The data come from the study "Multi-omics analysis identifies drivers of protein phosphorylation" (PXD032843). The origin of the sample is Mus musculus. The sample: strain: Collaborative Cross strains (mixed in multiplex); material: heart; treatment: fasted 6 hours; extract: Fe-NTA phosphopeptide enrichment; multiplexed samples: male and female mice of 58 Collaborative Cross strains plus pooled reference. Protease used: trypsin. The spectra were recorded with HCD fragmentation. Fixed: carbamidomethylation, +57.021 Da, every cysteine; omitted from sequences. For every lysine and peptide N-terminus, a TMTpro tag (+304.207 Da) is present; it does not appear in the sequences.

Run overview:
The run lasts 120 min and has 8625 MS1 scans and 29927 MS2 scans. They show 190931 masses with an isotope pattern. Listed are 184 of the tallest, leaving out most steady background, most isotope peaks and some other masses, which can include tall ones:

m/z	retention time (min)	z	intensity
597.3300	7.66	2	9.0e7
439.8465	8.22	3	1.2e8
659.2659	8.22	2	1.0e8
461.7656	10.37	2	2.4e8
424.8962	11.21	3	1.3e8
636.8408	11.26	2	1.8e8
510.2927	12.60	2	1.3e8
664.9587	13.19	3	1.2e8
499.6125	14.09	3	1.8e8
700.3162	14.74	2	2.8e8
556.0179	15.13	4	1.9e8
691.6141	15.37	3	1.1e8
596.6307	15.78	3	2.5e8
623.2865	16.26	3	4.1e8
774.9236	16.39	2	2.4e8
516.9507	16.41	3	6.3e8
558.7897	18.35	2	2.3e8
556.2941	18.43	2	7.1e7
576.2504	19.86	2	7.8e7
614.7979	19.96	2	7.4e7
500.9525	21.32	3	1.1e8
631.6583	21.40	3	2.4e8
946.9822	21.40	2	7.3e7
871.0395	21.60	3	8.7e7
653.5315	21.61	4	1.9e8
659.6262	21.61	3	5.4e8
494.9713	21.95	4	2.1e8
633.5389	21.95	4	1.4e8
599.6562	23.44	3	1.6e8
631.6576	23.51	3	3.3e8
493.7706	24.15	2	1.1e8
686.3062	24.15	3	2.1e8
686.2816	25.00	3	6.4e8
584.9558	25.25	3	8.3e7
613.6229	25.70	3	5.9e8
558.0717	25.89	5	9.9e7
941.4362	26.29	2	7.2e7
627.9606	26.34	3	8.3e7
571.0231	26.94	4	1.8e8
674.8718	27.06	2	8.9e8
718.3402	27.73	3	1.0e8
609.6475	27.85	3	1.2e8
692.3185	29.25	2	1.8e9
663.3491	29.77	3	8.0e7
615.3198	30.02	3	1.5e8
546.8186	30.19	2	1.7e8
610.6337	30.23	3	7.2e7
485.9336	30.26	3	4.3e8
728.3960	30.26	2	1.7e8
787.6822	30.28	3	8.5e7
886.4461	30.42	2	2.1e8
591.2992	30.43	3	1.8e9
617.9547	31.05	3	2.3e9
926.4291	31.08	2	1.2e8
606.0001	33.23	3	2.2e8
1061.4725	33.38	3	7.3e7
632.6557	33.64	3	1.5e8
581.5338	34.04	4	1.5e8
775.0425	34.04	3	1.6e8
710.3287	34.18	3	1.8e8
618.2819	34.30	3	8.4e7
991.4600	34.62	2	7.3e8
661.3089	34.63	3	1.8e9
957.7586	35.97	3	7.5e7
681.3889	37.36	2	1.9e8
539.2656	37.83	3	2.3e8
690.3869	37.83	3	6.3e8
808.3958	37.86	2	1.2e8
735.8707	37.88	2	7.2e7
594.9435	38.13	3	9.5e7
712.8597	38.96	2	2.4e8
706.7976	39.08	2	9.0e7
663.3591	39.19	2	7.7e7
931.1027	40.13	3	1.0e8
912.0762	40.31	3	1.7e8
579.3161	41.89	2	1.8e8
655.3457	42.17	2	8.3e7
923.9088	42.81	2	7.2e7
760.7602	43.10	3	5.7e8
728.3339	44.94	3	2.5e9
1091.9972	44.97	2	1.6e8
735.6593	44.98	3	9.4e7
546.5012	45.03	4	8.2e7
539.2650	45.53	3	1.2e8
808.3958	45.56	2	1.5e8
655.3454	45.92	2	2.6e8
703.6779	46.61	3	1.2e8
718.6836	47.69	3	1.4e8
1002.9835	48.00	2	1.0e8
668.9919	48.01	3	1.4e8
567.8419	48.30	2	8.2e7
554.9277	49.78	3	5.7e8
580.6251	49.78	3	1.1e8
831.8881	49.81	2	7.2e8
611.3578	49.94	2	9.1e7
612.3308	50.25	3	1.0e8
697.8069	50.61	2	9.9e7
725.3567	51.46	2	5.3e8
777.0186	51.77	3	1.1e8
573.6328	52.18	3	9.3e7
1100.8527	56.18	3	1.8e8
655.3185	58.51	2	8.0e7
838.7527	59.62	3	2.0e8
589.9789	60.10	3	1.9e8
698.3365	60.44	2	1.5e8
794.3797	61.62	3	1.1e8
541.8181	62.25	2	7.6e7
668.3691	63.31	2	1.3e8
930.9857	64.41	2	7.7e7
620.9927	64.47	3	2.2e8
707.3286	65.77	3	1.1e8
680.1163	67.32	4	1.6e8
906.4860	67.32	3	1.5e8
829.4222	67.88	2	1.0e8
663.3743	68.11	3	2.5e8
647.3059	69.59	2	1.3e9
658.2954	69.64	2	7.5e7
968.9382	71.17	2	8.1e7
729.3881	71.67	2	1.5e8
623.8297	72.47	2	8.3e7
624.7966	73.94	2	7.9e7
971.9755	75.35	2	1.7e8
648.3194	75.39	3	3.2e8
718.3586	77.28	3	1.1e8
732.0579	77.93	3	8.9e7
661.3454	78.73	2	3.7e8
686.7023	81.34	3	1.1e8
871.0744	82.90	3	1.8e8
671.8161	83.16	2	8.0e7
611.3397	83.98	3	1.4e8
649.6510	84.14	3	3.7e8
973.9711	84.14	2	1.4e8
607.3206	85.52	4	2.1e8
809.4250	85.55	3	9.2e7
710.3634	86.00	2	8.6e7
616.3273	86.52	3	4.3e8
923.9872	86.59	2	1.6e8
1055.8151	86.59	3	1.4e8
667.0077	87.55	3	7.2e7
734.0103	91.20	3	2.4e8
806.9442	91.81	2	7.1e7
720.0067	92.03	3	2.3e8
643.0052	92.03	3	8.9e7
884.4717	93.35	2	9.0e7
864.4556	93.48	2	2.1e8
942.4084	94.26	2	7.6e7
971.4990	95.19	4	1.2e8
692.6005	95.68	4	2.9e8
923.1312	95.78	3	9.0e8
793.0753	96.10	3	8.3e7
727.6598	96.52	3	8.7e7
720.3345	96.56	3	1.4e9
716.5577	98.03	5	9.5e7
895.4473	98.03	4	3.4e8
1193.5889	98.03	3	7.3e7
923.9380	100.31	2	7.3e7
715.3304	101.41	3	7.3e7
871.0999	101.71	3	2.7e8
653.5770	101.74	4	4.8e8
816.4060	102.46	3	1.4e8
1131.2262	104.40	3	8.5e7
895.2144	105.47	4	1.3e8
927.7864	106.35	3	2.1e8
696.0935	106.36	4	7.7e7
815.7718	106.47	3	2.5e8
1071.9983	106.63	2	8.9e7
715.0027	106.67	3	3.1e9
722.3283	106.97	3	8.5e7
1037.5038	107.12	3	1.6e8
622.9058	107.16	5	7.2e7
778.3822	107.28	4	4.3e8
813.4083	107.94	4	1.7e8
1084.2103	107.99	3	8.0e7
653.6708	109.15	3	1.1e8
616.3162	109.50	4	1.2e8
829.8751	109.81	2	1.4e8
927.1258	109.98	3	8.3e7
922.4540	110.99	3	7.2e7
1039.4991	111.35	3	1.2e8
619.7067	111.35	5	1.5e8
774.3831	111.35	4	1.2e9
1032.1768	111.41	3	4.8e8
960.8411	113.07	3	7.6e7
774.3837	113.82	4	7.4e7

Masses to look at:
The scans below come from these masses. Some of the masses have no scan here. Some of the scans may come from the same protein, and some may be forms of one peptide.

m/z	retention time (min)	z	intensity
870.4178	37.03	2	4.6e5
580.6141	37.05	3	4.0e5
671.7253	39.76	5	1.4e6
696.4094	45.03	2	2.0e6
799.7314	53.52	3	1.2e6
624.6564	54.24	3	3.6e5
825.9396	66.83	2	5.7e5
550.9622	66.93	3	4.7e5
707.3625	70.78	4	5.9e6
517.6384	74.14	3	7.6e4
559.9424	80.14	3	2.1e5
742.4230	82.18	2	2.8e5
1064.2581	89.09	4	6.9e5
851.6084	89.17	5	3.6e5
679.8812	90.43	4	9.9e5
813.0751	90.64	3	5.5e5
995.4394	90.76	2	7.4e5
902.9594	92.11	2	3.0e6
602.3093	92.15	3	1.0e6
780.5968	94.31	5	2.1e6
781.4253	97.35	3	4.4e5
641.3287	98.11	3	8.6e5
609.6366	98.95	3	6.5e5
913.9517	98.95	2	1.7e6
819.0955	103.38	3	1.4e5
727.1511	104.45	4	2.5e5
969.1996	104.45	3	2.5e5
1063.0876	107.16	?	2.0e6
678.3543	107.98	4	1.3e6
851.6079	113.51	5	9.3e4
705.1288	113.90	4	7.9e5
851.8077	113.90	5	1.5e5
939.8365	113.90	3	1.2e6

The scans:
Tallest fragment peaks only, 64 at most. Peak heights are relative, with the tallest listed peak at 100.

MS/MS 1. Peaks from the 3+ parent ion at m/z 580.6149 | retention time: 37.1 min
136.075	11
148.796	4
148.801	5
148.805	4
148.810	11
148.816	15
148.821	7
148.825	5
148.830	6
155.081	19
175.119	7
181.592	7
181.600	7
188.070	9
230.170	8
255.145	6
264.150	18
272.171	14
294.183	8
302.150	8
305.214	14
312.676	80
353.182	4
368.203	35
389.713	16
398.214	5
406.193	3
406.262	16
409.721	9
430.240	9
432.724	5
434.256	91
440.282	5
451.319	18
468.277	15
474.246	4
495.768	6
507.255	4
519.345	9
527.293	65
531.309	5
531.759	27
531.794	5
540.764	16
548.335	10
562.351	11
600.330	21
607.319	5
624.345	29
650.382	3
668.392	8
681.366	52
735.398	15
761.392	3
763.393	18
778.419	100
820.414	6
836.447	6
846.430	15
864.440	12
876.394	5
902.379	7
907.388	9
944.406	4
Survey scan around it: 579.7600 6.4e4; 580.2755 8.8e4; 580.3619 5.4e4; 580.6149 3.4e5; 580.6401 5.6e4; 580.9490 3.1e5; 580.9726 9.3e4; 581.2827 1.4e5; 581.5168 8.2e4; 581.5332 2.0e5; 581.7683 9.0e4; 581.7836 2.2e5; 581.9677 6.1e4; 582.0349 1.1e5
Matched peaks:
y1 +R 175.119
y2 +P 272.171
y4 +SA 430.240
y5 +P 527.293
y5 2+ 264.150
y6 +P 624.345
y6 2+ 312.676
y7 +G 681.366
y8 +P 778.419
y8 2+ 389.713
b1 +E 434.256
b2 +P 531.309
y2-NH3 255.145
y6-NH3 607.319
y8-NH3 761.392
b3-H3PO4 600.330
b4-H3PO4 763.393
b5-H3PO4 864.440
b5-H2O 944.406
a1 406.262
internal PG 155.081
internal TPGP 353.182
internal PGPPSA 507.255
immonium Y 136.075
tag ion 305.214
Best match: EPS(ph)YTPGPPSAPR
ID confidence: 0.90
Runners-up: EPSYT(ph)PGPPSAPR, 0.05
Too few site-determining ions to place the modification firmly.
Protein: Titin (Ttn, A2ASS6)

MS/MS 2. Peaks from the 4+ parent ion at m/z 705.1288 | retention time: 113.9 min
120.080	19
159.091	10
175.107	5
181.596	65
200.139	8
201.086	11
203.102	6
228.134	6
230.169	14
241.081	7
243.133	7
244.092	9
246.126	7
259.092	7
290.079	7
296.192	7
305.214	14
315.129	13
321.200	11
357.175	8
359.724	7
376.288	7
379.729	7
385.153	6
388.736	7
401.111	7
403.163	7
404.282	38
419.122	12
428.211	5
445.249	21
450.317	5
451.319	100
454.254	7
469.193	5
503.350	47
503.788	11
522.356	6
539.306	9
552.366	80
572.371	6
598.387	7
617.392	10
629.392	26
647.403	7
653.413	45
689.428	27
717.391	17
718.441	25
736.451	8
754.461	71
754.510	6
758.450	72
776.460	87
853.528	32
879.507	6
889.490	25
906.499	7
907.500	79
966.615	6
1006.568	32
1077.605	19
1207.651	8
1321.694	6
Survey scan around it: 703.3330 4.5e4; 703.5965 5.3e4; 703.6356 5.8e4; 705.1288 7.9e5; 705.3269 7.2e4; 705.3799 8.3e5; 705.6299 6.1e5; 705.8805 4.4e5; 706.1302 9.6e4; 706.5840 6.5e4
Matched peaks:
y1 +K 451.319
y2 +T 552.366
y3 +T 653.413
y4 +T 754.461
y5 +V 853.528
y6 +I 966.615
b1 +V 404.282
b2 +V 503.350
b3 +W 689.428
b4 +S 776.460
b5 +M 907.500
b6 +V 1006.568
b7 +A 1077.605
y4-H2O 736.451
b4-H2O 758.450
b5-H2O 889.490
a1 376.288
a5 879.507
internal TT-CO 175.107
internal NL-CO 200.139
internal AE 201.086
internal TT 203.102
internal NL 228.134
internal EE-H2O 241.081
internal LE 243.133
internal EN 244.092
internal EE 259.092
internal EC 290.079
internal AEN 315.129
internal ENL 357.175
internal ECI-H2O 385.153
internal EEC-H2O 401.111
internal ECI 403.163
internal EEC 419.122
internal AENL 428.211
immonium W 159.091
tag ion 305.214
Best match: VVWSMVAENLEECIVTTTK
ID confidence: 0.99
Protein: Titin (Ttn, A2ASS6)

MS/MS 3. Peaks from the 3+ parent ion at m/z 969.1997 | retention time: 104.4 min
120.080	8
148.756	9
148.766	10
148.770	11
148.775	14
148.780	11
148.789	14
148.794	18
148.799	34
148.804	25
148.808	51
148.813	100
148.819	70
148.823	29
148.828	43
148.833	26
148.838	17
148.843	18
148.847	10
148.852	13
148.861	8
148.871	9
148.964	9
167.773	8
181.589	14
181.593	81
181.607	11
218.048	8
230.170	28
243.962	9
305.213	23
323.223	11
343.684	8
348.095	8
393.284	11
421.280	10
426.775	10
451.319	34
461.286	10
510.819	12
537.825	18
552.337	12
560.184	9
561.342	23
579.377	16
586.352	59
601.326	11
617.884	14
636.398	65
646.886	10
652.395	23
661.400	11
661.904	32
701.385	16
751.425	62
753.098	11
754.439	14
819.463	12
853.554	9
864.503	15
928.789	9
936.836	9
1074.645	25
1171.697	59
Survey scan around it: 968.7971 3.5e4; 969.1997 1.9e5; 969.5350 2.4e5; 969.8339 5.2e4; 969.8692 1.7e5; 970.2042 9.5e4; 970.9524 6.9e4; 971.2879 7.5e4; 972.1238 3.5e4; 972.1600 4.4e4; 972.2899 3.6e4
Matched peaks:
y1 +K 451.319
y3 +GA 579.377
y4 +G 636.398
y5 +D 751.425
y6 +I 864.503
y8 +PL 1074.645
y8 2+ 537.825
y9 +P 1171.697
y9 2+ 586.352
b2 2+ +KD 426.775
b3-H3PO4 2+ 461.286
b4-H3PO4 2+ 510.819
b5-H3PO4 2+ 561.342
b5-H2O 2+ 601.326
b6-H3PO4 2+ 617.884
b7-H3PO4 2+ 661.400
b7-H2O 2+ 701.385
b8-H3PO4 2+ 754.439
internal PPLI 421.280
tag ion 305.213
Best match: KDS(ph)VTLSWEPPLIDGGAK
ID confidence: 0.98
Protein: Titin (Ttn, A2ASS6)

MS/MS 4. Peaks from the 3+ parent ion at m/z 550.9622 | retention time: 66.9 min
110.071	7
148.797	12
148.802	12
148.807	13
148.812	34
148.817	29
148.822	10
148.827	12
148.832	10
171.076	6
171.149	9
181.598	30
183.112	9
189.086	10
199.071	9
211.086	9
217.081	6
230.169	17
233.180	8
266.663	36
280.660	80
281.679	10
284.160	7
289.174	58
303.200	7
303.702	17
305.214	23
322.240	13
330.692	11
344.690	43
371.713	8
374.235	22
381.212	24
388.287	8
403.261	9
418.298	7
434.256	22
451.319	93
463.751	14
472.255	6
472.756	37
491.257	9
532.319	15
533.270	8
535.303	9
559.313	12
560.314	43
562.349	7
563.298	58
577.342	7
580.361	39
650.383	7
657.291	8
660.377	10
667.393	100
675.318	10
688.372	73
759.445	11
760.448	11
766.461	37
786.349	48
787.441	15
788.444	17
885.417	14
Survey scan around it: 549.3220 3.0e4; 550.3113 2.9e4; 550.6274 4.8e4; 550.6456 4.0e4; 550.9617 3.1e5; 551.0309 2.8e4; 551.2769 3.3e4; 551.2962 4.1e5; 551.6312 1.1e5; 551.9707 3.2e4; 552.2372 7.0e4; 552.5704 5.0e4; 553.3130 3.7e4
Matched peaks:
y1 +K 451.319
y2 +E 580.361
y3 +S 667.393
y4 +V 766.461
b3 +S(ph)WQ 786.349
b4 +V 885.417
y2-H2O 562.349
y2-H2O 2+ 281.679
b2-H3PO4 560.314
b3-H3PO4 688.372
b4-H3PO4 787.441
tag ion 305.214
Best match: S(ph)WQVVSEK
ID confidence: 0.98
Protein: Titin (Ttn, A2ASS6)

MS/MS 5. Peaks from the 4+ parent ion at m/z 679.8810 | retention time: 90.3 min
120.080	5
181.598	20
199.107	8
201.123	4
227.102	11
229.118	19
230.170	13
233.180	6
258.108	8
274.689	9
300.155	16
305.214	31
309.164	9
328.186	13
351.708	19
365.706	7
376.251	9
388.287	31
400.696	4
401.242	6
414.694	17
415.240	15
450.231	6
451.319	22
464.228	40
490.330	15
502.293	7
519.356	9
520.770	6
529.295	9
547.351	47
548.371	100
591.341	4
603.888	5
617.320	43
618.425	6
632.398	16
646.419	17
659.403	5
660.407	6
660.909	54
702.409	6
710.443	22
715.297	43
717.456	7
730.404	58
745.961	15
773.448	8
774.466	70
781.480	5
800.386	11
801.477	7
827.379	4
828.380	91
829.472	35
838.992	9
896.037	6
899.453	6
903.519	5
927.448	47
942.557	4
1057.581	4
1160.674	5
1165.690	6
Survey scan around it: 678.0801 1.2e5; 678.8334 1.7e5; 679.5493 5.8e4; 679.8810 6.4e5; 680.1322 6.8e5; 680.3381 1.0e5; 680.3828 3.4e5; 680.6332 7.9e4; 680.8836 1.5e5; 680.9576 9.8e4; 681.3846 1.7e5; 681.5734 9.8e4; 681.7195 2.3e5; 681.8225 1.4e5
Matched peaks:
y1 +K 451.319
y2 +P 548.371
y2 2+ 274.689
y4 +PE 774.466
y5 2+ +K 603.888
y6 2+ +G 632.398
y7 2+ +G 660.909
y8 2+ +V 710.443
y9 2+ +A 745.961
y10 2+ +A 781.480
y11 2+ +D 838.992
b1 +A 376.251
b4 +GS(ph)D 715.297
b5 +L 828.380
b6 +V 927.448
y3-H2O 659.403
b3-H3PO4 502.293
b4-H3PO4 617.320
b5-H3PO4 730.404
b6-H3PO4 829.472
b7-H3PO4 942.557
b8-H3PO4 1057.581
a5 800.386
a6 899.453
internal PE-CO 199.107
internal DL-CO 201.123
internal PE 227.102
internal DL 229.118
internal DAA 258.108
internal LDA 300.155
internal DLV 328.186
internal GK 490.330
internal GGK 547.351
internal VGGK 646.419
tag ion 305.214
Best match: AGS(ph)DLVLDAAVGGKPEPK
ID confidence: 0.99
Protein: Titin (Ttn, A2ASS6)

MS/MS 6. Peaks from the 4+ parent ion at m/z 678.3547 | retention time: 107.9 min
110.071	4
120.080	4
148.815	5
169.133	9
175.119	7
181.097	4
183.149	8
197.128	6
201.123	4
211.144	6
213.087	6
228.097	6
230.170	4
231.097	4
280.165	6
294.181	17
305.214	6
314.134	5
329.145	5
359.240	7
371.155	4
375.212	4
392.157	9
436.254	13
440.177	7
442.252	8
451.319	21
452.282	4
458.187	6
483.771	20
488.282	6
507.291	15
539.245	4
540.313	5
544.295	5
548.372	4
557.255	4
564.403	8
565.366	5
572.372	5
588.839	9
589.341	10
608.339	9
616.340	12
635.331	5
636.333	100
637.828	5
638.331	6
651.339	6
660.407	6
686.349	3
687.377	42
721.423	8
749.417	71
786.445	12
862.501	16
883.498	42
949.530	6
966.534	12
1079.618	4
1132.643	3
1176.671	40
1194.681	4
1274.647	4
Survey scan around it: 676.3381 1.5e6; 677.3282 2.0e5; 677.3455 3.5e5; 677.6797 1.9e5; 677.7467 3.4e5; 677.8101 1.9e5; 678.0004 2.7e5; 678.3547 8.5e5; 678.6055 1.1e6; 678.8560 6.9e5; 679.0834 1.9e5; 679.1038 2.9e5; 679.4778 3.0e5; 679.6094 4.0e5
Matched peaks:
y1 +R 175.119
y3 +AL 359.240
y4 +E 488.282
y5 +Q 616.340
y6 +A 687.377
y7 +V 786.445
y8 +P 883.498
y8 2+ 442.252
y11 +PLT(ph) 1274.647
y11 2+ 637.828
b1 +M 436.254
b2 +A 507.291
b3 +E 636.333
b4 +I 749.417
b5 +L 862.501
b6 +S 949.530
y9-H3PO4 966.534
y9-H3PO4 2+ 483.771
y10-H3PO4 1079.618
y10-H3PO4 2+ 540.313
y11-H3PO4 1176.671
y11-H3PO4 2+ 588.839
a3 608.339
a4 721.423
internal VP-CO 169.133
internal PL-CO 183.149
internal VP 197.128
internal LS 201.123
internal PL 211.144
internal TE-H2O 213.087
internal TE 231.097
internal AQE 329.145
internal PLT(ph) 392.157
tag ion 305.214
y11-H3PO4 2+ 13C 589.341
y11 2+ 13C 638.331
Best match: MAEILSGTETVPLT(ph)PVAQEALR
ID confidence: 0.99
Protein: Titin (Ttn, A2ASS6)

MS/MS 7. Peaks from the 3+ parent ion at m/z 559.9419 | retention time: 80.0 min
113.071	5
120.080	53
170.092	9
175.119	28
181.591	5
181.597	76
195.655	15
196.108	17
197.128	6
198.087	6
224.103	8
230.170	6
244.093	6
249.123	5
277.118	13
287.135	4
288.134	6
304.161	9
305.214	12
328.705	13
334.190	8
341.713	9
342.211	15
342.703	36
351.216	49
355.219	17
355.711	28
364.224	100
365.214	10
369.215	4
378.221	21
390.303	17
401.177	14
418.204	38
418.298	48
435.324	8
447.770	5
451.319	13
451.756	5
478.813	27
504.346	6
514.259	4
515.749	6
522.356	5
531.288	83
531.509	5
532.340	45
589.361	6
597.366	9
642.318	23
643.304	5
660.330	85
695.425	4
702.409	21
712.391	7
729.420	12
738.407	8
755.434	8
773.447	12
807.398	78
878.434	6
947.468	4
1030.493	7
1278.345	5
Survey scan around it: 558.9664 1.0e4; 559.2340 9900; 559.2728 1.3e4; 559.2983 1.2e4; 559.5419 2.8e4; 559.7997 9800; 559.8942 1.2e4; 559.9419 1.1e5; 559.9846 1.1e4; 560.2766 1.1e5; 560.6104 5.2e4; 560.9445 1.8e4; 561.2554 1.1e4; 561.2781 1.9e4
Matched peaks:
y1 +R 175.119
y2 +E 304.161
y3 +N 418.204
y4 +L 531.288
y5 +E 660.330
y6 +F 807.398
y7 +A 878.434
b1 +I 418.298
b2 +N 532.340
y2-NH3 287.135
y3-NH3 401.177
y4-NH3 514.259
y5-H2O 642.318
y5-NH3 643.304
b4-H3PO4 702.409
b5-H3PO4 773.447
a1 390.303
a2 504.346
internal NE 244.093
internal FE-CO 249.123
internal FE 277.118
immonium F 120.080
tag ion 305.214
Best match: INTS(ph)AFELNER
ID confidence: 0.80
Runners-up: INT(ph)SAFELNER, 0.20
Too few site-determining ions to place the modification firmly.
Protein: Titin (Ttn, A2ASS6)

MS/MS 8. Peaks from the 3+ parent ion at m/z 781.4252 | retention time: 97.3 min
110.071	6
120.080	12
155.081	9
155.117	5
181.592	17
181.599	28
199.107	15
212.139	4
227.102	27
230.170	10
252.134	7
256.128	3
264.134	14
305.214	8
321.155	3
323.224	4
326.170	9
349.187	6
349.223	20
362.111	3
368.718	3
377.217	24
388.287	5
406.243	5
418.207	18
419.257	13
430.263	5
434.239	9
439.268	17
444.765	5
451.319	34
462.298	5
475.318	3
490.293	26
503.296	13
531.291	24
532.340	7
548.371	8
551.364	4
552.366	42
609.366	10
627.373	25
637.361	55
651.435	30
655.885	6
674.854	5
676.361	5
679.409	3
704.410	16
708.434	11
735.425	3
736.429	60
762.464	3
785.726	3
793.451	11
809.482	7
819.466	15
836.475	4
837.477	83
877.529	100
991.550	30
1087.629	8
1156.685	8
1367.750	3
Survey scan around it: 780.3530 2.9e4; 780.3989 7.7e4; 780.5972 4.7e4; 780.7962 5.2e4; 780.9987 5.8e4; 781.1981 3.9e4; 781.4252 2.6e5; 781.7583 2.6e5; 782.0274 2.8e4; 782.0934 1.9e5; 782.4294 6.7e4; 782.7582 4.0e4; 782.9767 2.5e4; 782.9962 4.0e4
Matched peaks:
y1 +K 451.319
y2 +T 552.366
y3 +V 651.435
y5 +PE 877.529
y5 2+ 439.268
y9 2+ 676.361
b1 +N 419.257
b2 +A 490.293
b3 +F 637.361
b4 +V 736.429
b5 +T 837.477
b7 +PG 991.550
y4-H2O 762.464
y5-H2O 2+ 430.263
y8-H3PO4 1156.685
y9-H3PO4 2+ 627.373
y10-H3PO4 2+ 655.885
y11-H3PO4 2+ 704.410
b5-H2O 819.466
b11-H3PO4 1367.750
a2 462.298
a3 609.366
a4 708.434
a5 809.482
internal PG 155.081
internal TP 199.107
internal PE 227.102
internal PGP 252.134
internal TPG 256.128
internal PEV 326.170
internal PGPP 349.187
internal PPS(ph) 362.111
immonium F 120.080
tag ion 305.214
Best match: NAFVTPGPPS(ph)IPEVTK
ID confidence: 0.99
Protein: Titin (Ttn, A2ASS6)

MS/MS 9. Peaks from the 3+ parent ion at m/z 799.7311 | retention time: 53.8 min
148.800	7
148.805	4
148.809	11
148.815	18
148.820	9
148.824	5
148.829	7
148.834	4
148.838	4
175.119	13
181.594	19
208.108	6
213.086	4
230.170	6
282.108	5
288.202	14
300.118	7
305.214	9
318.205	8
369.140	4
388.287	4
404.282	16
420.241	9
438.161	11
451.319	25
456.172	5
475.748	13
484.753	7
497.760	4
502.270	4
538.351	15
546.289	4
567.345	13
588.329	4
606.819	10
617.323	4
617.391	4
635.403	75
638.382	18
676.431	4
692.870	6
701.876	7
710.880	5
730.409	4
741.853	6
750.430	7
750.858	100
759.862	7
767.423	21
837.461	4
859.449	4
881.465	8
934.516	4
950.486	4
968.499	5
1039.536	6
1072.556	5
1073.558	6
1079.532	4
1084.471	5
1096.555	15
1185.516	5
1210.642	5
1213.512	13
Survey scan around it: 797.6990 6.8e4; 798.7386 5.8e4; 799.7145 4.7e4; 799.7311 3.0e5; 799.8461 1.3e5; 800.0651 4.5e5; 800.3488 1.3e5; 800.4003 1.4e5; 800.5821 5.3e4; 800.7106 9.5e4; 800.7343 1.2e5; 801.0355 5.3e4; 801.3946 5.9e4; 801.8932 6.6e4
Matched peaks:
y1 +K 451.319
y2 +S 538.351
y3 +P 635.403
y3 2+ 318.205
y4 +D 750.430
y5 +S 837.461
y6 +P 934.516
b1 +V 404.282
b2 +Y 567.345
b3 +A 638.382
b4 +E 767.423
b5 +N 881.465
b6 +S 968.499
b7 +A 1039.536
b8 +G 1096.555
y3-H2O 617.391
y7-H3PO4 2+ 502.270
b6-H2O 950.486
b8-NH3 1079.532
internal PSD-H2O 282.108
internal PSD 300.118
tag ion 305.214
Best match: VYAENSAGLSS(ph)PSDPSK
ID confidence: 0.90
Runners-up: VYAENSAGLS(ph)SPSDPSK, 0.10
Too few site-determining ions to place the modification firmly.
Protein: Titin (Ttn, A2ASS6)

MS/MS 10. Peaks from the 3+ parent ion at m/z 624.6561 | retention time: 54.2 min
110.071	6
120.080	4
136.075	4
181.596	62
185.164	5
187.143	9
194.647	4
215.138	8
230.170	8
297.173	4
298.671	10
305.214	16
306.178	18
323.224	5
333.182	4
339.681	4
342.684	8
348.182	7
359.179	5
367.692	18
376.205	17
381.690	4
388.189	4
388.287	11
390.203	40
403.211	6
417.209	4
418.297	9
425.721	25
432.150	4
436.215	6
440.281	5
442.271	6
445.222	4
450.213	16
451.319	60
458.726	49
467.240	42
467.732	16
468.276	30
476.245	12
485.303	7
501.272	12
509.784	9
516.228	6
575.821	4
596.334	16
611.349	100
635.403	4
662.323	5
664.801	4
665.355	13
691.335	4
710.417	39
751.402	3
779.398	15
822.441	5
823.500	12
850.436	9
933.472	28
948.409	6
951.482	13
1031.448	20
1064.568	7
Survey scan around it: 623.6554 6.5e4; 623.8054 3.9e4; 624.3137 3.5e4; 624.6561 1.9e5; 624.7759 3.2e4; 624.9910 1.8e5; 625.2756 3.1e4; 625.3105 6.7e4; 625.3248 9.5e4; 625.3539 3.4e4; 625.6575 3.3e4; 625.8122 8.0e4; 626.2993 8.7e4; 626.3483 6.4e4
Matched peaks:
y1 +K 451.319
y2 +C 611.349
y2 2+ 306.178
y3 +V 710.417
y4 +L 823.500
b1 +Y 468.276
b2 +Q 596.334
b5 +S(ph)NA 948.409
b3-H3PO4 665.355
b4-H3PO4 779.398
b5-H3PO4 850.436
b6-H3PO4 951.482
b6-H2O 1031.448
b7-H3PO4 1064.568
a1 440.281
internal TL-CO 187.143
internal TL 215.138
immonium Y 136.075
tag ion 305.214
Best match: YQS(ph)NATLVCK
ID confidence: 0.99
Protein: Titin (Ttn, A2ASS6)

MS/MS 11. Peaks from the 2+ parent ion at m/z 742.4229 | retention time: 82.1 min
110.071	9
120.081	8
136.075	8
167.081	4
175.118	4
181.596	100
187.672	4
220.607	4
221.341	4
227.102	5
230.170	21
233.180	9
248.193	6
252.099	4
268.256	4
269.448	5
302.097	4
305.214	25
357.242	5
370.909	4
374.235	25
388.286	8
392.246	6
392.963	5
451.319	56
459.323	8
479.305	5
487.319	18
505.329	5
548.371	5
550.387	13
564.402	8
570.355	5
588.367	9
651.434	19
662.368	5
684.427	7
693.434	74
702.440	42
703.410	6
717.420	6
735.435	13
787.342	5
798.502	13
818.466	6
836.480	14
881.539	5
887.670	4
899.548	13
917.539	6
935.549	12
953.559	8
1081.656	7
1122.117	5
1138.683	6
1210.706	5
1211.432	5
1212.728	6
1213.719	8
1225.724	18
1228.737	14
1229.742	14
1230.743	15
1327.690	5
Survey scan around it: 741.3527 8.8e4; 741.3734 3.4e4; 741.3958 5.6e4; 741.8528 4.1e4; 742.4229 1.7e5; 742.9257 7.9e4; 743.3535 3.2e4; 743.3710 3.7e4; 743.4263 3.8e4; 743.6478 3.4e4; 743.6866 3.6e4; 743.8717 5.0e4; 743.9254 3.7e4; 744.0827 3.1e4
Matched peaks:
y1 +K 451.319
y2 +V 550.387
y3 +T 651.434
y4 +F 798.502
b1 +S 392.246
b2 +I 505.329
y5-H3PO4 881.539
b2-H2O 487.319
b3-H3PO4 588.367
b4-H3PO4 735.435
b5-H3PO4 836.480
b6-H3PO4 935.549
precursor-H3PO4 2+ 693.434
immonium F 120.081
tag ion 305.214
Best match: SIT(ph)FTVK
ID confidence: 0.75
Runners-up: S(ph)ITFTVK, 0.25
Too few site-determining ions to place the modification firmly.
Protein: Titin (Ttn, A2ASS6)

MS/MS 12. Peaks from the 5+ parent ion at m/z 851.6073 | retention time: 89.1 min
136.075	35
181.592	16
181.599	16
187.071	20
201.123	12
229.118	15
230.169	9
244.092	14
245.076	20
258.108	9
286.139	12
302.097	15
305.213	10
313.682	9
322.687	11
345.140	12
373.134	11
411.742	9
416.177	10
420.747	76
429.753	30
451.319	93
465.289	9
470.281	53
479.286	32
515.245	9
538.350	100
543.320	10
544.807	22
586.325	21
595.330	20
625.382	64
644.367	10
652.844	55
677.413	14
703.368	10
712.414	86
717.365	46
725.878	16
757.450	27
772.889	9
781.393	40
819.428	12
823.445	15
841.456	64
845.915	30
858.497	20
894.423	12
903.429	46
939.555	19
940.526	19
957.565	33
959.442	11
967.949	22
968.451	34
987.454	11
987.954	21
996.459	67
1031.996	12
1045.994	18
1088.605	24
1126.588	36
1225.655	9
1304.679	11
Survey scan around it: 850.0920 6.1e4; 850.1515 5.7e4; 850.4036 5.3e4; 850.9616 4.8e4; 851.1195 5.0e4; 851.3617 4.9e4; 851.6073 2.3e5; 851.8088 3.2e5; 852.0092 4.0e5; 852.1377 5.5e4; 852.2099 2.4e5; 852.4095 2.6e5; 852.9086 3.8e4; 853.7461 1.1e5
Matched peaks:
y1 +K 451.319
y2 +S 538.350
y3 +S 625.382
y4 +S 712.414
y5 +E 841.456
y6 +V 940.526
y8 +GE 1126.588
y9 +V 1225.655
b2 +TH 543.320
b3 +T 644.367
b3 2+ 322.687
b4 +L 757.450
b5 +T 858.497
b5 2+ 429.753
b6 +V 957.565
b6 2+ 479.286
b7 +M 1088.605
b7 2+ 544.807
b8 2+ +T 595.330
b9 +D 1304.679
b9 2+ 652.844
b10 2+ +E 717.365
b11 2+ +Q 781.393
b12 2+ +E 845.915
b13 2+ +D 903.429
b14 2+ +E 967.949
b15 2+ +G 996.459
b16 2+ +V 1045.994
y5-H2O 823.445
b3-H2O 2+ 313.682
b5-H2O 2+ 420.747
b6-H2O 939.555
b6-H2O 2+ 470.281
b8-H2O 2+ 586.325
b13-H2O 2+ 894.423
b14-NH3 2+ 959.442
b15-H2O 2+ 987.454
b15-NH3 2+ 987.954
internal EG 187.071
internal TV 201.123
internal EV 229.118
internal NE 244.092
internal DE 245.076
internal EQ 258.108
internal EGV 286.139
internal DEG 302.097
internal TNE 345.140
internal DEQ 373.134
internal ATNE 416.177
immonium Y 136.075
tag ion 305.213
b14 2+ 13C 968.451
Best match: THTLTVMTDEQEDEGVYTCVATNEVGEVESSSK
ID confidence: 0.99
Protein: Titin (Ttn, A2ASS6)

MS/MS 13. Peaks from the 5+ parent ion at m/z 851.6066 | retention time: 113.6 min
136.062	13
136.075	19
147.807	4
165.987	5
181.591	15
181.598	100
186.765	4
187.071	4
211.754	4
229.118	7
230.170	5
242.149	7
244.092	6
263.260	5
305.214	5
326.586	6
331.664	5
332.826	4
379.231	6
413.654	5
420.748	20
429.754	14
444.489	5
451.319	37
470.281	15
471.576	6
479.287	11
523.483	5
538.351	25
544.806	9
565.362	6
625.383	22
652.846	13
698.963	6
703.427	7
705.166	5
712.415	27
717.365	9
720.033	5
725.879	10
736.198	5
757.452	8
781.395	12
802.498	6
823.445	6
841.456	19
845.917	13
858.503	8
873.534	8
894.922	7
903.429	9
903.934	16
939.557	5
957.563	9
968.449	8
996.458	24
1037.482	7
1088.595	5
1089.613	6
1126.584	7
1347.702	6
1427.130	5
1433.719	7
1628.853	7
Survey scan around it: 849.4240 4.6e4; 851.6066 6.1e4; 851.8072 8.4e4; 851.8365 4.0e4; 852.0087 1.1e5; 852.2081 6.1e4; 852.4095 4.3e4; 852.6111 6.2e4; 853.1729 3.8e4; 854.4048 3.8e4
The same precursor as scan 12, but 25 min later. Recurring here: scan 12's b13 2+, b15 2+, y1, y2, y3, y4, y5 and y8.
Matched peaks:
y1 +K 451.319
y2 +S 538.351
y3 +S 625.383
y4 +S 712.415
y5 +E 841.456
y8 +GEV 1126.584
b4 757.452
b4 2+ 379.231
b5 +T 858.503
b5 2+ 429.754
b6 +V 957.563
b6 2+ 479.287
b7 +M 1088.595
b7 2+ 544.806
b9 2+ +TD 652.846
b10 +E 1433.719
b10 2+ 717.365
b11 2+ +Q 781.395
b12 2+ +E 845.917
b13 2+ +D 903.429
b15 2+ +EG 996.458
y5-H2O 823.445
b5-H2O 2+ 420.748
b6-H2O 939.557
b6-H2O 2+ 470.281
b13-NH3 2+ 894.922
b16-NH3 2+ 1037.482
internal EG 187.071
internal EV 229.118
internal NE 244.092
immonium Y 136.075
tag ion 305.214
b13 2+ 13C 903.934
Best match: THTLTVMTDEQEDEGVYTCVATNEVGEVESSSK
ID confidence: 0.99
Protein: Titin (Ttn, A2ASS6)

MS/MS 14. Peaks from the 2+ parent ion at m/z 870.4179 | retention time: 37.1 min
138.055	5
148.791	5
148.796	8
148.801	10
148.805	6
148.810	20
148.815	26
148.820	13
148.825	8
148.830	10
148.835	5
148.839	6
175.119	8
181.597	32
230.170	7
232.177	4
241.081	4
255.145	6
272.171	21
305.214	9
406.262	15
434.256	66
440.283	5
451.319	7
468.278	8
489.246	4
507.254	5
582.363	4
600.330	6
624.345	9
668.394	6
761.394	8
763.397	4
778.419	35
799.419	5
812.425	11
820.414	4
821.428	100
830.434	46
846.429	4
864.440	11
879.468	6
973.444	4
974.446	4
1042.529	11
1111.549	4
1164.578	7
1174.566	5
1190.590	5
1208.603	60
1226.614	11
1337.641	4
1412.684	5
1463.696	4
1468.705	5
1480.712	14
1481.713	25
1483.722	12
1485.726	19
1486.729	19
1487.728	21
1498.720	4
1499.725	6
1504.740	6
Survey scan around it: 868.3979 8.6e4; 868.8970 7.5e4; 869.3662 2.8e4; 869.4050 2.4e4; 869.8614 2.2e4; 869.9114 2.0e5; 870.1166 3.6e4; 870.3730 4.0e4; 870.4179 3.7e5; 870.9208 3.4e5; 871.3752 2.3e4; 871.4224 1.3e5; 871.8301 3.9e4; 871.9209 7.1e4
Same neutral mass as scan 1, in a different charge state and at about the same time. Shared peaks include that scan's b1, y1, y2, y6 and y8.
Matched peaks:
y1 +R 175.119
y2 +P 272.171
y6 624.345
y8 +PG 778.419
y9 +T 879.468
y10 +Y 1042.529
b1 +E 434.256
y2-NH3 255.145
y8-NH3 761.394
y11-H3PO4 1111.549
y12-H3PO4 1208.603
b3-H3PO4 600.330
b4-H3PO4 763.397
b5-H3PO4 864.440
a1 406.262
precursor-H3PO4 2+ 821.428
internal PGPPSA 507.254
tag ion 305.214
Best match: EPS(ph)YTPGPPSAPR
ID confidence: 0.99
Protein: Titin (Ttn, A2ASS6)

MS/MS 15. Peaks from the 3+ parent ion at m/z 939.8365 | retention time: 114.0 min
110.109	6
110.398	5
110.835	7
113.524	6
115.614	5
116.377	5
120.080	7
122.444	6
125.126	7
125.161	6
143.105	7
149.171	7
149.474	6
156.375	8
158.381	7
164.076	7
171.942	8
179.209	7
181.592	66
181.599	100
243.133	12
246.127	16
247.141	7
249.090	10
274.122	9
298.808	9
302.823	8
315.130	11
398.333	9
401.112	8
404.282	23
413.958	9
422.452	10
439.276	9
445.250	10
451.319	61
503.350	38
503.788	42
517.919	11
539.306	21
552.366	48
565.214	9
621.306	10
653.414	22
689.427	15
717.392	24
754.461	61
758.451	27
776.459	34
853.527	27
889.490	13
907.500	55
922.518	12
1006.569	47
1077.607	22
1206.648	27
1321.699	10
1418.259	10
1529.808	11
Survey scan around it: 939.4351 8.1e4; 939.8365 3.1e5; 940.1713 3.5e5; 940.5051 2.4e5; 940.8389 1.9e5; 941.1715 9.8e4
The same neutral mass as scan 2, in a different charge state and at about the same time. Shared peaks include scan 2's b5, b6, b7, y1, y2, y3, y4 and y5.
Matched peaks:
y1 +K 451.319
y2 +T 552.366
y3 +T 653.414
y4 +T 754.461
y5 +V 853.527
b1 +V 404.282
b2 +V 503.350
b3 +W 689.427
b4 +S 776.459
b5 +M 907.500
b6 +V 1006.569
b7 +A 1077.607
b8 +E 1206.648
b4-H2O 758.451
b5-H2O 889.490
internal LE 243.133
internal CI-CO 246.127
internal CI 274.122
internal AEN 315.130
Best match: VVWSMVAENLEECIVTTTK
ID confidence: 0.99
Protein: Titin (Ttn, A2ASS6)

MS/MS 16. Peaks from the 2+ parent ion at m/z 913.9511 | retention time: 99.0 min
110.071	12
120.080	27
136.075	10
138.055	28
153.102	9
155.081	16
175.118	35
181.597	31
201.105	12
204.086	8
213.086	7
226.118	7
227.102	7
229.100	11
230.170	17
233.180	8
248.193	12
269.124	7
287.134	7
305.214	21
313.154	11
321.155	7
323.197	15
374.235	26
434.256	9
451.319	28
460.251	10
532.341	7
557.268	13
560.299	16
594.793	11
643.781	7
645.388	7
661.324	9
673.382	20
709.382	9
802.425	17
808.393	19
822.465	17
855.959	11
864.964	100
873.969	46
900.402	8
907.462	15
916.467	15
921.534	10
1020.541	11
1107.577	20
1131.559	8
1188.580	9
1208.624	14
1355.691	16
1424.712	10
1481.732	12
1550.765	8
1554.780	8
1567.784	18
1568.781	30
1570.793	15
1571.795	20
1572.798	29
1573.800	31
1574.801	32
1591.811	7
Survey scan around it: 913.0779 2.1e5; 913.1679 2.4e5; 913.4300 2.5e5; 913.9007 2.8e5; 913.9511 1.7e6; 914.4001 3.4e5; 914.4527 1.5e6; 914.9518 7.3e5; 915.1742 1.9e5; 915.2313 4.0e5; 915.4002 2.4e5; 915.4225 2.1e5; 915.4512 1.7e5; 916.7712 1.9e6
Matched peaks:
y1 +R 175.118
y4 +GVE 460.251
y6 +SN 661.324
y7 +F 808.393
y8 +V 907.462
y9 +L 1020.541
y10 +S 1107.577
y11 +T 1208.624
y12 +F 1355.691
y2-NH3 287.134
y5-NH3 557.268
b4-H3PO4 709.382
b5-H3PO4 822.465
b6-H3PO4 921.534
precursor-H3PO4 2+ 864.964
immonium F 120.080
tag ion 305.214
Best match: S(ph)FTSLVFSNGVER
ID confidence: 0.99
Protein: Titin (Ttn, A2ASS6)

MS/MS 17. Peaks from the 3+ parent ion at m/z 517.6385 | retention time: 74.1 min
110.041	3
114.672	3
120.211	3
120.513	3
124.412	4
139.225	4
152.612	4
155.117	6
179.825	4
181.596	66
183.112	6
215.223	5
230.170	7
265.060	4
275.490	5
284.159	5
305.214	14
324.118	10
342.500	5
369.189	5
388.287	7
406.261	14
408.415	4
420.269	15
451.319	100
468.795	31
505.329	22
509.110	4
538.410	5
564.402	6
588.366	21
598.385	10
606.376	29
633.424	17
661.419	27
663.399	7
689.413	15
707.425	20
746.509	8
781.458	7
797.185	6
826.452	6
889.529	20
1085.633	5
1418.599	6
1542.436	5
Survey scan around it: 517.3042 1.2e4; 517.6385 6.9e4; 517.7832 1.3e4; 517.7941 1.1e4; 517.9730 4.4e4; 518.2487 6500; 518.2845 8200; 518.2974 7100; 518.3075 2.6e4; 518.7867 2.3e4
Matched peaks:
y1 +K 451.319
y2 +I 564.402
b1 +T 406.261
b2 +V 505.329
b3 +T 606.376
b4 +T 707.425
y3-H3PO4 633.424
y4-H3PO4 746.509
b3-H2O 588.366
b4-H2O 689.413
b6-H3PO4 889.529
tag ion 305.214
Best match: TVTTLS(ph)IK
ID confidence: 0.99
Protein: Titin (Ttn, A2ASS6)

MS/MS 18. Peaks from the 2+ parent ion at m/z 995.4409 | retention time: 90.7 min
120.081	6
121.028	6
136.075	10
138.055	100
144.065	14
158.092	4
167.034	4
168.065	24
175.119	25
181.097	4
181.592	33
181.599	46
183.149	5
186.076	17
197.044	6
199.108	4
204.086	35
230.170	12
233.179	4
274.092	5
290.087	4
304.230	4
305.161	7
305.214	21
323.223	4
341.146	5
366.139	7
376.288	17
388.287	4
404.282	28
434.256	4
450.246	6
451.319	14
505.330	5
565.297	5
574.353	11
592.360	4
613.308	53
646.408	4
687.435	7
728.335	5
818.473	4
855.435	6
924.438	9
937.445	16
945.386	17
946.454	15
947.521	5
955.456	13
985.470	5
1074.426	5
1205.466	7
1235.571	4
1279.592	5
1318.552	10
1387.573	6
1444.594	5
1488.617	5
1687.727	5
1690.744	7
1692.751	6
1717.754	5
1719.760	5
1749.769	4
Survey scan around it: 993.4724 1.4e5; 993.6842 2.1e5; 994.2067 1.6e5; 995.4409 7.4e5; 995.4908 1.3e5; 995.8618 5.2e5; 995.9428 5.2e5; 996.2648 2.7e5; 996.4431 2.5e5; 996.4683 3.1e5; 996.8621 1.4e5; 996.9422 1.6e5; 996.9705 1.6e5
Matched peaks:
y1 +R 175.119
y3 +QF 450.246
y4 +Y 613.308
y5 +D 728.335
y7 +GC 945.386
y8 +E 1074.426
y9 +M 1205.466
y10 +L 1318.552
b1 +V 404.282
b2 +T 505.330
y1-NH3 158.092
y2-NH3 305.161
y11-H3PO4 1387.573
y12-H3PO4 1488.617
b3-H3PO4 574.353
b4-H3PO4 687.435
b5-H3PO4 818.473
b6-H3PO4 947.521
b9-H3PO4 1279.592
a1 376.288
precursor-H3PO4 2+ 946.454
immonium F 120.081
immonium Y 136.075
tag ion 305.214
Best match: VTS(ph)LMEGCDYQFR
ID confidence: 0.99
Protein: Titin (Ttn, A2ASS6)

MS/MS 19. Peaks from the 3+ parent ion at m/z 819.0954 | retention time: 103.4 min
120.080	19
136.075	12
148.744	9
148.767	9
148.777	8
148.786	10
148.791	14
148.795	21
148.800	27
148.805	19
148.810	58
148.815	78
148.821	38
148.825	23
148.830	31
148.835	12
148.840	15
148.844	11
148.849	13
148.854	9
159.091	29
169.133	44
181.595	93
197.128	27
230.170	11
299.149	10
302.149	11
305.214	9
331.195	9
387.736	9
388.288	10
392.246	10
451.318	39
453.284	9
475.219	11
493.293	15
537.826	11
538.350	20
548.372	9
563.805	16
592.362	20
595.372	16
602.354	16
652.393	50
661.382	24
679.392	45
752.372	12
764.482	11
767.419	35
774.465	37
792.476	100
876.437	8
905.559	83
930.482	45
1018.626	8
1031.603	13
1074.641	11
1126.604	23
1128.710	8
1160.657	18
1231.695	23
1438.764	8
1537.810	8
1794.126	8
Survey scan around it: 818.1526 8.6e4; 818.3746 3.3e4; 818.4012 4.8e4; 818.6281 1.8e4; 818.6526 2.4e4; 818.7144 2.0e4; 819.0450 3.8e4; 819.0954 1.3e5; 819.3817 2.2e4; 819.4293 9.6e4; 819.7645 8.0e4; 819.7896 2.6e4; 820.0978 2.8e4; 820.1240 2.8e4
Matched peaks:
y1 +K 451.318
y2 +S 538.350
y3 +G 595.372
y4 +G 652.393
y5 +D 767.419
y6 +Y 930.482
y8 +PV 1126.604
y8 2+ 563.805
b1 +S 392.246
b2 +T 493.293
b3 +V 592.362
b4 +S 679.392
b5 +L 792.476
b6 +I 905.559
b4-H2O 661.382
b5-H2O 774.465
b8-H3PO4 1160.657
b9-H3PO4 1231.695
a5 764.482
internal PV-CO 169.133
internal PV 197.128
internal PVYD 475.219
immonium Y 136.075
immonium W 159.091
tag ion 305.214
Best match: STVSLIWS(ph)APVYDGGSK
ID confidence: 0.99
Protein: Titin (Ttn, A2ASS6)

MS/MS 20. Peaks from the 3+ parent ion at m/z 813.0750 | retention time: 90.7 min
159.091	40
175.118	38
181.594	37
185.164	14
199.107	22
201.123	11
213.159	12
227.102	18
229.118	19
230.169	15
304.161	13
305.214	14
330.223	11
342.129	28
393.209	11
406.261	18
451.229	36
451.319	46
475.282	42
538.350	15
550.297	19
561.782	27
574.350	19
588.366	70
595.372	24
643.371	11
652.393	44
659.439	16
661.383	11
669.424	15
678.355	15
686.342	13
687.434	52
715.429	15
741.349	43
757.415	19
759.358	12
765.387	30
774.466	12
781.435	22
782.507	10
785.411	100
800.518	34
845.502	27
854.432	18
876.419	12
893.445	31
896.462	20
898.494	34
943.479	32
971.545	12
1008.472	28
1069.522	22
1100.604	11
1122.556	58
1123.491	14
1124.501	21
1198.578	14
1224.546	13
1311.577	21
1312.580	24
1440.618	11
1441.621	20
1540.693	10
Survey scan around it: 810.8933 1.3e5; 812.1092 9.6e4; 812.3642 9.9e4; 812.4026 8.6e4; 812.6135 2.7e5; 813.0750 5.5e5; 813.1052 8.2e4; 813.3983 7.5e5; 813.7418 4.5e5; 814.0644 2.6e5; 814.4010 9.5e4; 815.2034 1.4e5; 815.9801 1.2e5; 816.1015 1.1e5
Matched peaks:
y1 +K 451.319
y2 +S 538.350
y3 +G 595.372
y4 +G 652.393
y5 +E 781.435
y6 +D 896.462
y8 +PE 1122.556
y8 2+ 561.782
b1 +T 406.261
b4 +S(ph)VS 759.358
b6 +LA 943.479
y7-NH3 1008.472
b2-H3PO4 475.282
b3-H3PO4 574.350
b4-H3PO4 661.383
b4-H2O 741.349
b5-H3PO4 774.466
b5-H2O 854.432
b6-H3PO4 845.502
b8-H2O 1198.578
internal PED 342.129
immonium W 159.091
tag ion 305.214
Best match: TS(ph)VSLAWSVPEDEGGSK
ID confidence: 0.98
Protein: Titin (Ttn, A2ASS6)

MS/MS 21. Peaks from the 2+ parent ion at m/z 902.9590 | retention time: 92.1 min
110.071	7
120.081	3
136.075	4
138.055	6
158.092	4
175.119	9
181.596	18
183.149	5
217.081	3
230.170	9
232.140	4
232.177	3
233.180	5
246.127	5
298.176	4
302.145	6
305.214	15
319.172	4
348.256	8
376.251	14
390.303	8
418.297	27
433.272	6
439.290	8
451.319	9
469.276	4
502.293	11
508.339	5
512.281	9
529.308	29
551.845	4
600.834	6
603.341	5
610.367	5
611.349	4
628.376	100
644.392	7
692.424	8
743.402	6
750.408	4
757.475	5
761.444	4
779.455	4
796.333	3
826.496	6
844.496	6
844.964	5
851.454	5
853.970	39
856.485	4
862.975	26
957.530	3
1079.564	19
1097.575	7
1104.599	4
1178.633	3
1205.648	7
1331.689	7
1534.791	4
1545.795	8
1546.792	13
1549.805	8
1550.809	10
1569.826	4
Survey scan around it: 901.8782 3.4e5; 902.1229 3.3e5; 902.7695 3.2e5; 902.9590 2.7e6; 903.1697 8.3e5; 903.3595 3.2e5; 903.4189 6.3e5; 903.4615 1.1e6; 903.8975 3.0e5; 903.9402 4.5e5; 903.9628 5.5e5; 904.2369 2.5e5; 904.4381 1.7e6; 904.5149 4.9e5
Matched peaks:
y1 +R 175.119
y2 +G 232.140
y3 +S 319.172
y5 +PI 529.308
y6 +V 628.376
y7 +D 743.402
y8 +I 856.485
y9 +T 957.530
y10 +F 1104.599
y11 +T 1205.648
b1 +A 376.251
b2 +G 433.272
y1-NH3 158.092
y3-NH3 302.145
y5-NH3 512.281
y6-H2O 610.367
y6-NH3 611.349
y13-H3PO4 1331.689
b3-H3PO4 502.293
b5-H3PO4 750.408
b6-H3PO4 851.454
b8-H3PO4 1079.564
b9-H3PO4 1178.633
a1 348.256
precursor-H3PO4 2+ 853.970
internal PIS 298.176
immonium F 120.081
tag ion 305.214
Best match: AGS(ph)TFTIDVPISGR
ID confidence: 0.98
Protein: Titin (Ttn, A2ASS6)

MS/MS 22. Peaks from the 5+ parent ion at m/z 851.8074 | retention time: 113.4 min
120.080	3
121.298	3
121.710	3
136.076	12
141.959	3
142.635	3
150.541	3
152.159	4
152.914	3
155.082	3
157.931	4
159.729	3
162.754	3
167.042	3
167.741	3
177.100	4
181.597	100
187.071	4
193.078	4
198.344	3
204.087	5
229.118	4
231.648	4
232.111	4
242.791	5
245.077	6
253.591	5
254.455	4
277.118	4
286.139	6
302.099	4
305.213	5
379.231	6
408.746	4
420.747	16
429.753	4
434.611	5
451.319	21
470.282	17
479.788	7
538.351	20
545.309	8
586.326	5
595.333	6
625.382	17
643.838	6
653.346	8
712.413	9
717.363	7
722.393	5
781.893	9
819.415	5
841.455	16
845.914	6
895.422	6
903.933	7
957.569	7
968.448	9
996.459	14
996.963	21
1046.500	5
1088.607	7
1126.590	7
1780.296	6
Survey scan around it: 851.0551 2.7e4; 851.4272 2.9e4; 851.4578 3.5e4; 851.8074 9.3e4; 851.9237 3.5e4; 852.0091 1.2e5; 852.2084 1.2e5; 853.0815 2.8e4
Matched peaks:
y1 +K 451.319
y2 +S 538.351
y3 +S 625.382
y4 +S 712.413
y5 +E 841.455
y8 +GEV 1126.590
b4 2+ 379.231
b5 2+ +T 429.753
b6 +V 957.569
b7 +M 1088.607
b8 2+ +T 595.333
b10 2+ +DE 717.363
b12 2+ +QE 845.914
b15 2+ +DEG 996.459
b5-H2O 2+ 420.747
b6-H2O 2+ 470.282
b8-H2O 2+ 586.326
b9-H2O 2+ 643.838
internal EGV 286.139
internal DEG 302.099
immonium Y 136.076
tag ion 305.213
b15 2+ 13C 996.963
Best match: THTLTVMTDEQEDEGVYTCVATNEVGEVESSSK at M+1
ID confidence: 0.70
Runners-up: THTLTVMTDEQ(deam)EDEGVYTCVATNEVGEVESSSK, 0.15
The 1 Da shift has two readings: isotope or deamidation.
Protein: Titin (Ttn, A2ASS6)

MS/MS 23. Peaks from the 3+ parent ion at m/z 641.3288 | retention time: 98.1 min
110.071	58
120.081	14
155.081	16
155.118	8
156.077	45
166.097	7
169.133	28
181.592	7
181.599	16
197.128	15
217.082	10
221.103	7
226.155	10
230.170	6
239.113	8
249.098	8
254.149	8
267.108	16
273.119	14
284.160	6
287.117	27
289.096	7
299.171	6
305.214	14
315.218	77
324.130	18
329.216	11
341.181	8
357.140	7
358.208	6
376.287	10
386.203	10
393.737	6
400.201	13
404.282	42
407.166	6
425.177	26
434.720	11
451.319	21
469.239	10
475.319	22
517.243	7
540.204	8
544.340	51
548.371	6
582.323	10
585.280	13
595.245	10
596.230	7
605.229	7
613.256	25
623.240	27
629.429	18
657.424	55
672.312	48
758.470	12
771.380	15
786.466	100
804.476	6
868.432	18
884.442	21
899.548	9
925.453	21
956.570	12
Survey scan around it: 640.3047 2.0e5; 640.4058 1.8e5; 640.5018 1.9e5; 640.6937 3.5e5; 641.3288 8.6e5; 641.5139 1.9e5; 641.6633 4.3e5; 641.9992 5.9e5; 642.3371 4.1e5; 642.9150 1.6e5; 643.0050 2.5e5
Matched peaks:
y1 +H 156.077
y2 +M 287.117
y3 +I 400.201
y5 +GQ 585.280
y6 +S 672.312
y7 +V 771.380
y8 +P 868.432
y8 2+ 434.720
y9 +G 925.453
b1 +V 404.282
b2 +A 475.319
b5 +S(ph)IE 884.442
b3-H3PO4 544.340
b4-H3PO4 657.424
b5-H3PO4 786.466
b6-H3PO4 899.548
b7-H3PO4 956.570
a1 376.287
internal GP 155.081
internal PV-CO 169.133
internal PV 197.128
internal GPV 254.149
internal SGQ 273.119
internal PVS 284.160
internal GQI 299.171
internal GPVS 341.181
internal SGQI 386.203
internal PVSGQ 469.239
internal PVSGQI 582.323
immonium H 110.071
tag ion 305.214
Best match: VAS(ph)IEIGPVSGQIMH
ID confidence: 0.99
Protein: Titin (Ttn, A2ASS6)

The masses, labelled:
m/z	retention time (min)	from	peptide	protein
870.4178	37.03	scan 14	EPS(ph)YTPGPPSAPR	Ttn
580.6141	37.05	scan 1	EPS(ph)YTPGPPSAPR (site uncertain)	Ttn
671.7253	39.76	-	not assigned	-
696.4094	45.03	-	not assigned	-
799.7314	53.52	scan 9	VYAENSAGLSS(ph)PSDPSK (site uncertain)	Ttn
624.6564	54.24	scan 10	YQS(ph)NATLVCK	Ttn
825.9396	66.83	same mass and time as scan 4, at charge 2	S(ph)WQVVSEK	Ttn
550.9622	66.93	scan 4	S(ph)WQVVSEK	Ttn
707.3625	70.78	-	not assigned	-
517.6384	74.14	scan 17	TVTTLS(ph)IK	Ttn
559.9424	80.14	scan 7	INTS(ph)AFELNER (site uncertain)	Ttn
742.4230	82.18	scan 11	SIT(ph)FTVK (site uncertain)	Ttn
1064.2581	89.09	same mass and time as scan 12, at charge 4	THTLTVMTDEQEDEGVYTCVATNEVGEVESSSK	Ttn
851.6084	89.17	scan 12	THTLTVMTDEQEDEGVYTCVATNEVGEVESSSK	Ttn
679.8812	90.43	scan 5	AGS(ph)DLVLDAAVGGKPEPK	Ttn
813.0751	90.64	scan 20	TS(ph)VSLAWSVPEDEGGSK	Ttn
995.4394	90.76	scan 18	VTS(ph)LMEGCDYQFR	Ttn
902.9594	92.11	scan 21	AGS(ph)TFTIDVPISGR	Ttn
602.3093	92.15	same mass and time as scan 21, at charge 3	AGS(ph)TFTIDVPISGR	Ttn
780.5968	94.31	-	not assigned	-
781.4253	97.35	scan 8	NAFVTPGPPS(ph)IPEVTK	Ttn
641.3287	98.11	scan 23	VAS(ph)IEIGPVSGQIMH	Ttn
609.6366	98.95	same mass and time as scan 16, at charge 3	S(ph)FTSLVFSNGVER	Ttn
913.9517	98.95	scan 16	S(ph)FTSLVFSNGVER	Ttn
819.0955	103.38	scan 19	STVSLIWS(ph)APVYDGGSK	Ttn
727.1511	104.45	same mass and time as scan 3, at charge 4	KDS(ph)VTLSWEPPLIDGGAK	Ttn
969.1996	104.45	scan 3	KDS(ph)VTLSWEPPLIDGGAK	Ttn
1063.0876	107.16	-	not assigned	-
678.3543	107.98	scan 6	MAEILSGTETVPLT(ph)PVAQEALR	Ttn
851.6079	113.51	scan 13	THTLTVMTDEQEDEGVYTCVATNEVGEVESSSK	Ttn
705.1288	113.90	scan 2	VVWSMVAENLEECIVTTTK	Ttn
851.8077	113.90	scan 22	THTLTVMTDEQEDEGVYTCVATNEVGEVESSSK at M+1 (uncertain)	Ttn
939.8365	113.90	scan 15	VVWSMVAENLEECIVTTTK	Ttn

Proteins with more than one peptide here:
- Scans 1, 2, 3, 4, 5, 6, 7, 8, 9, 10, 11, 12, 13, 14, 15, 16, 17, 18, 19, 20, 21, 22 and 23: 19 peptides of Titin (Ttn, A2ASS6). These scans cover residues 27001-27018, 27237-27244, 28800-28818, 28850-28865, 29620-29636, 30227-30233, 30283-30290, 30450-30463, 30742-30758, 30850-30867, 31091-31103, 31126-31138, 31836-31852, 32376-32408, 32730-32739, 32870-32882, 33125-33135, 33351-33365 and 33703-33724 of its 35213 residues.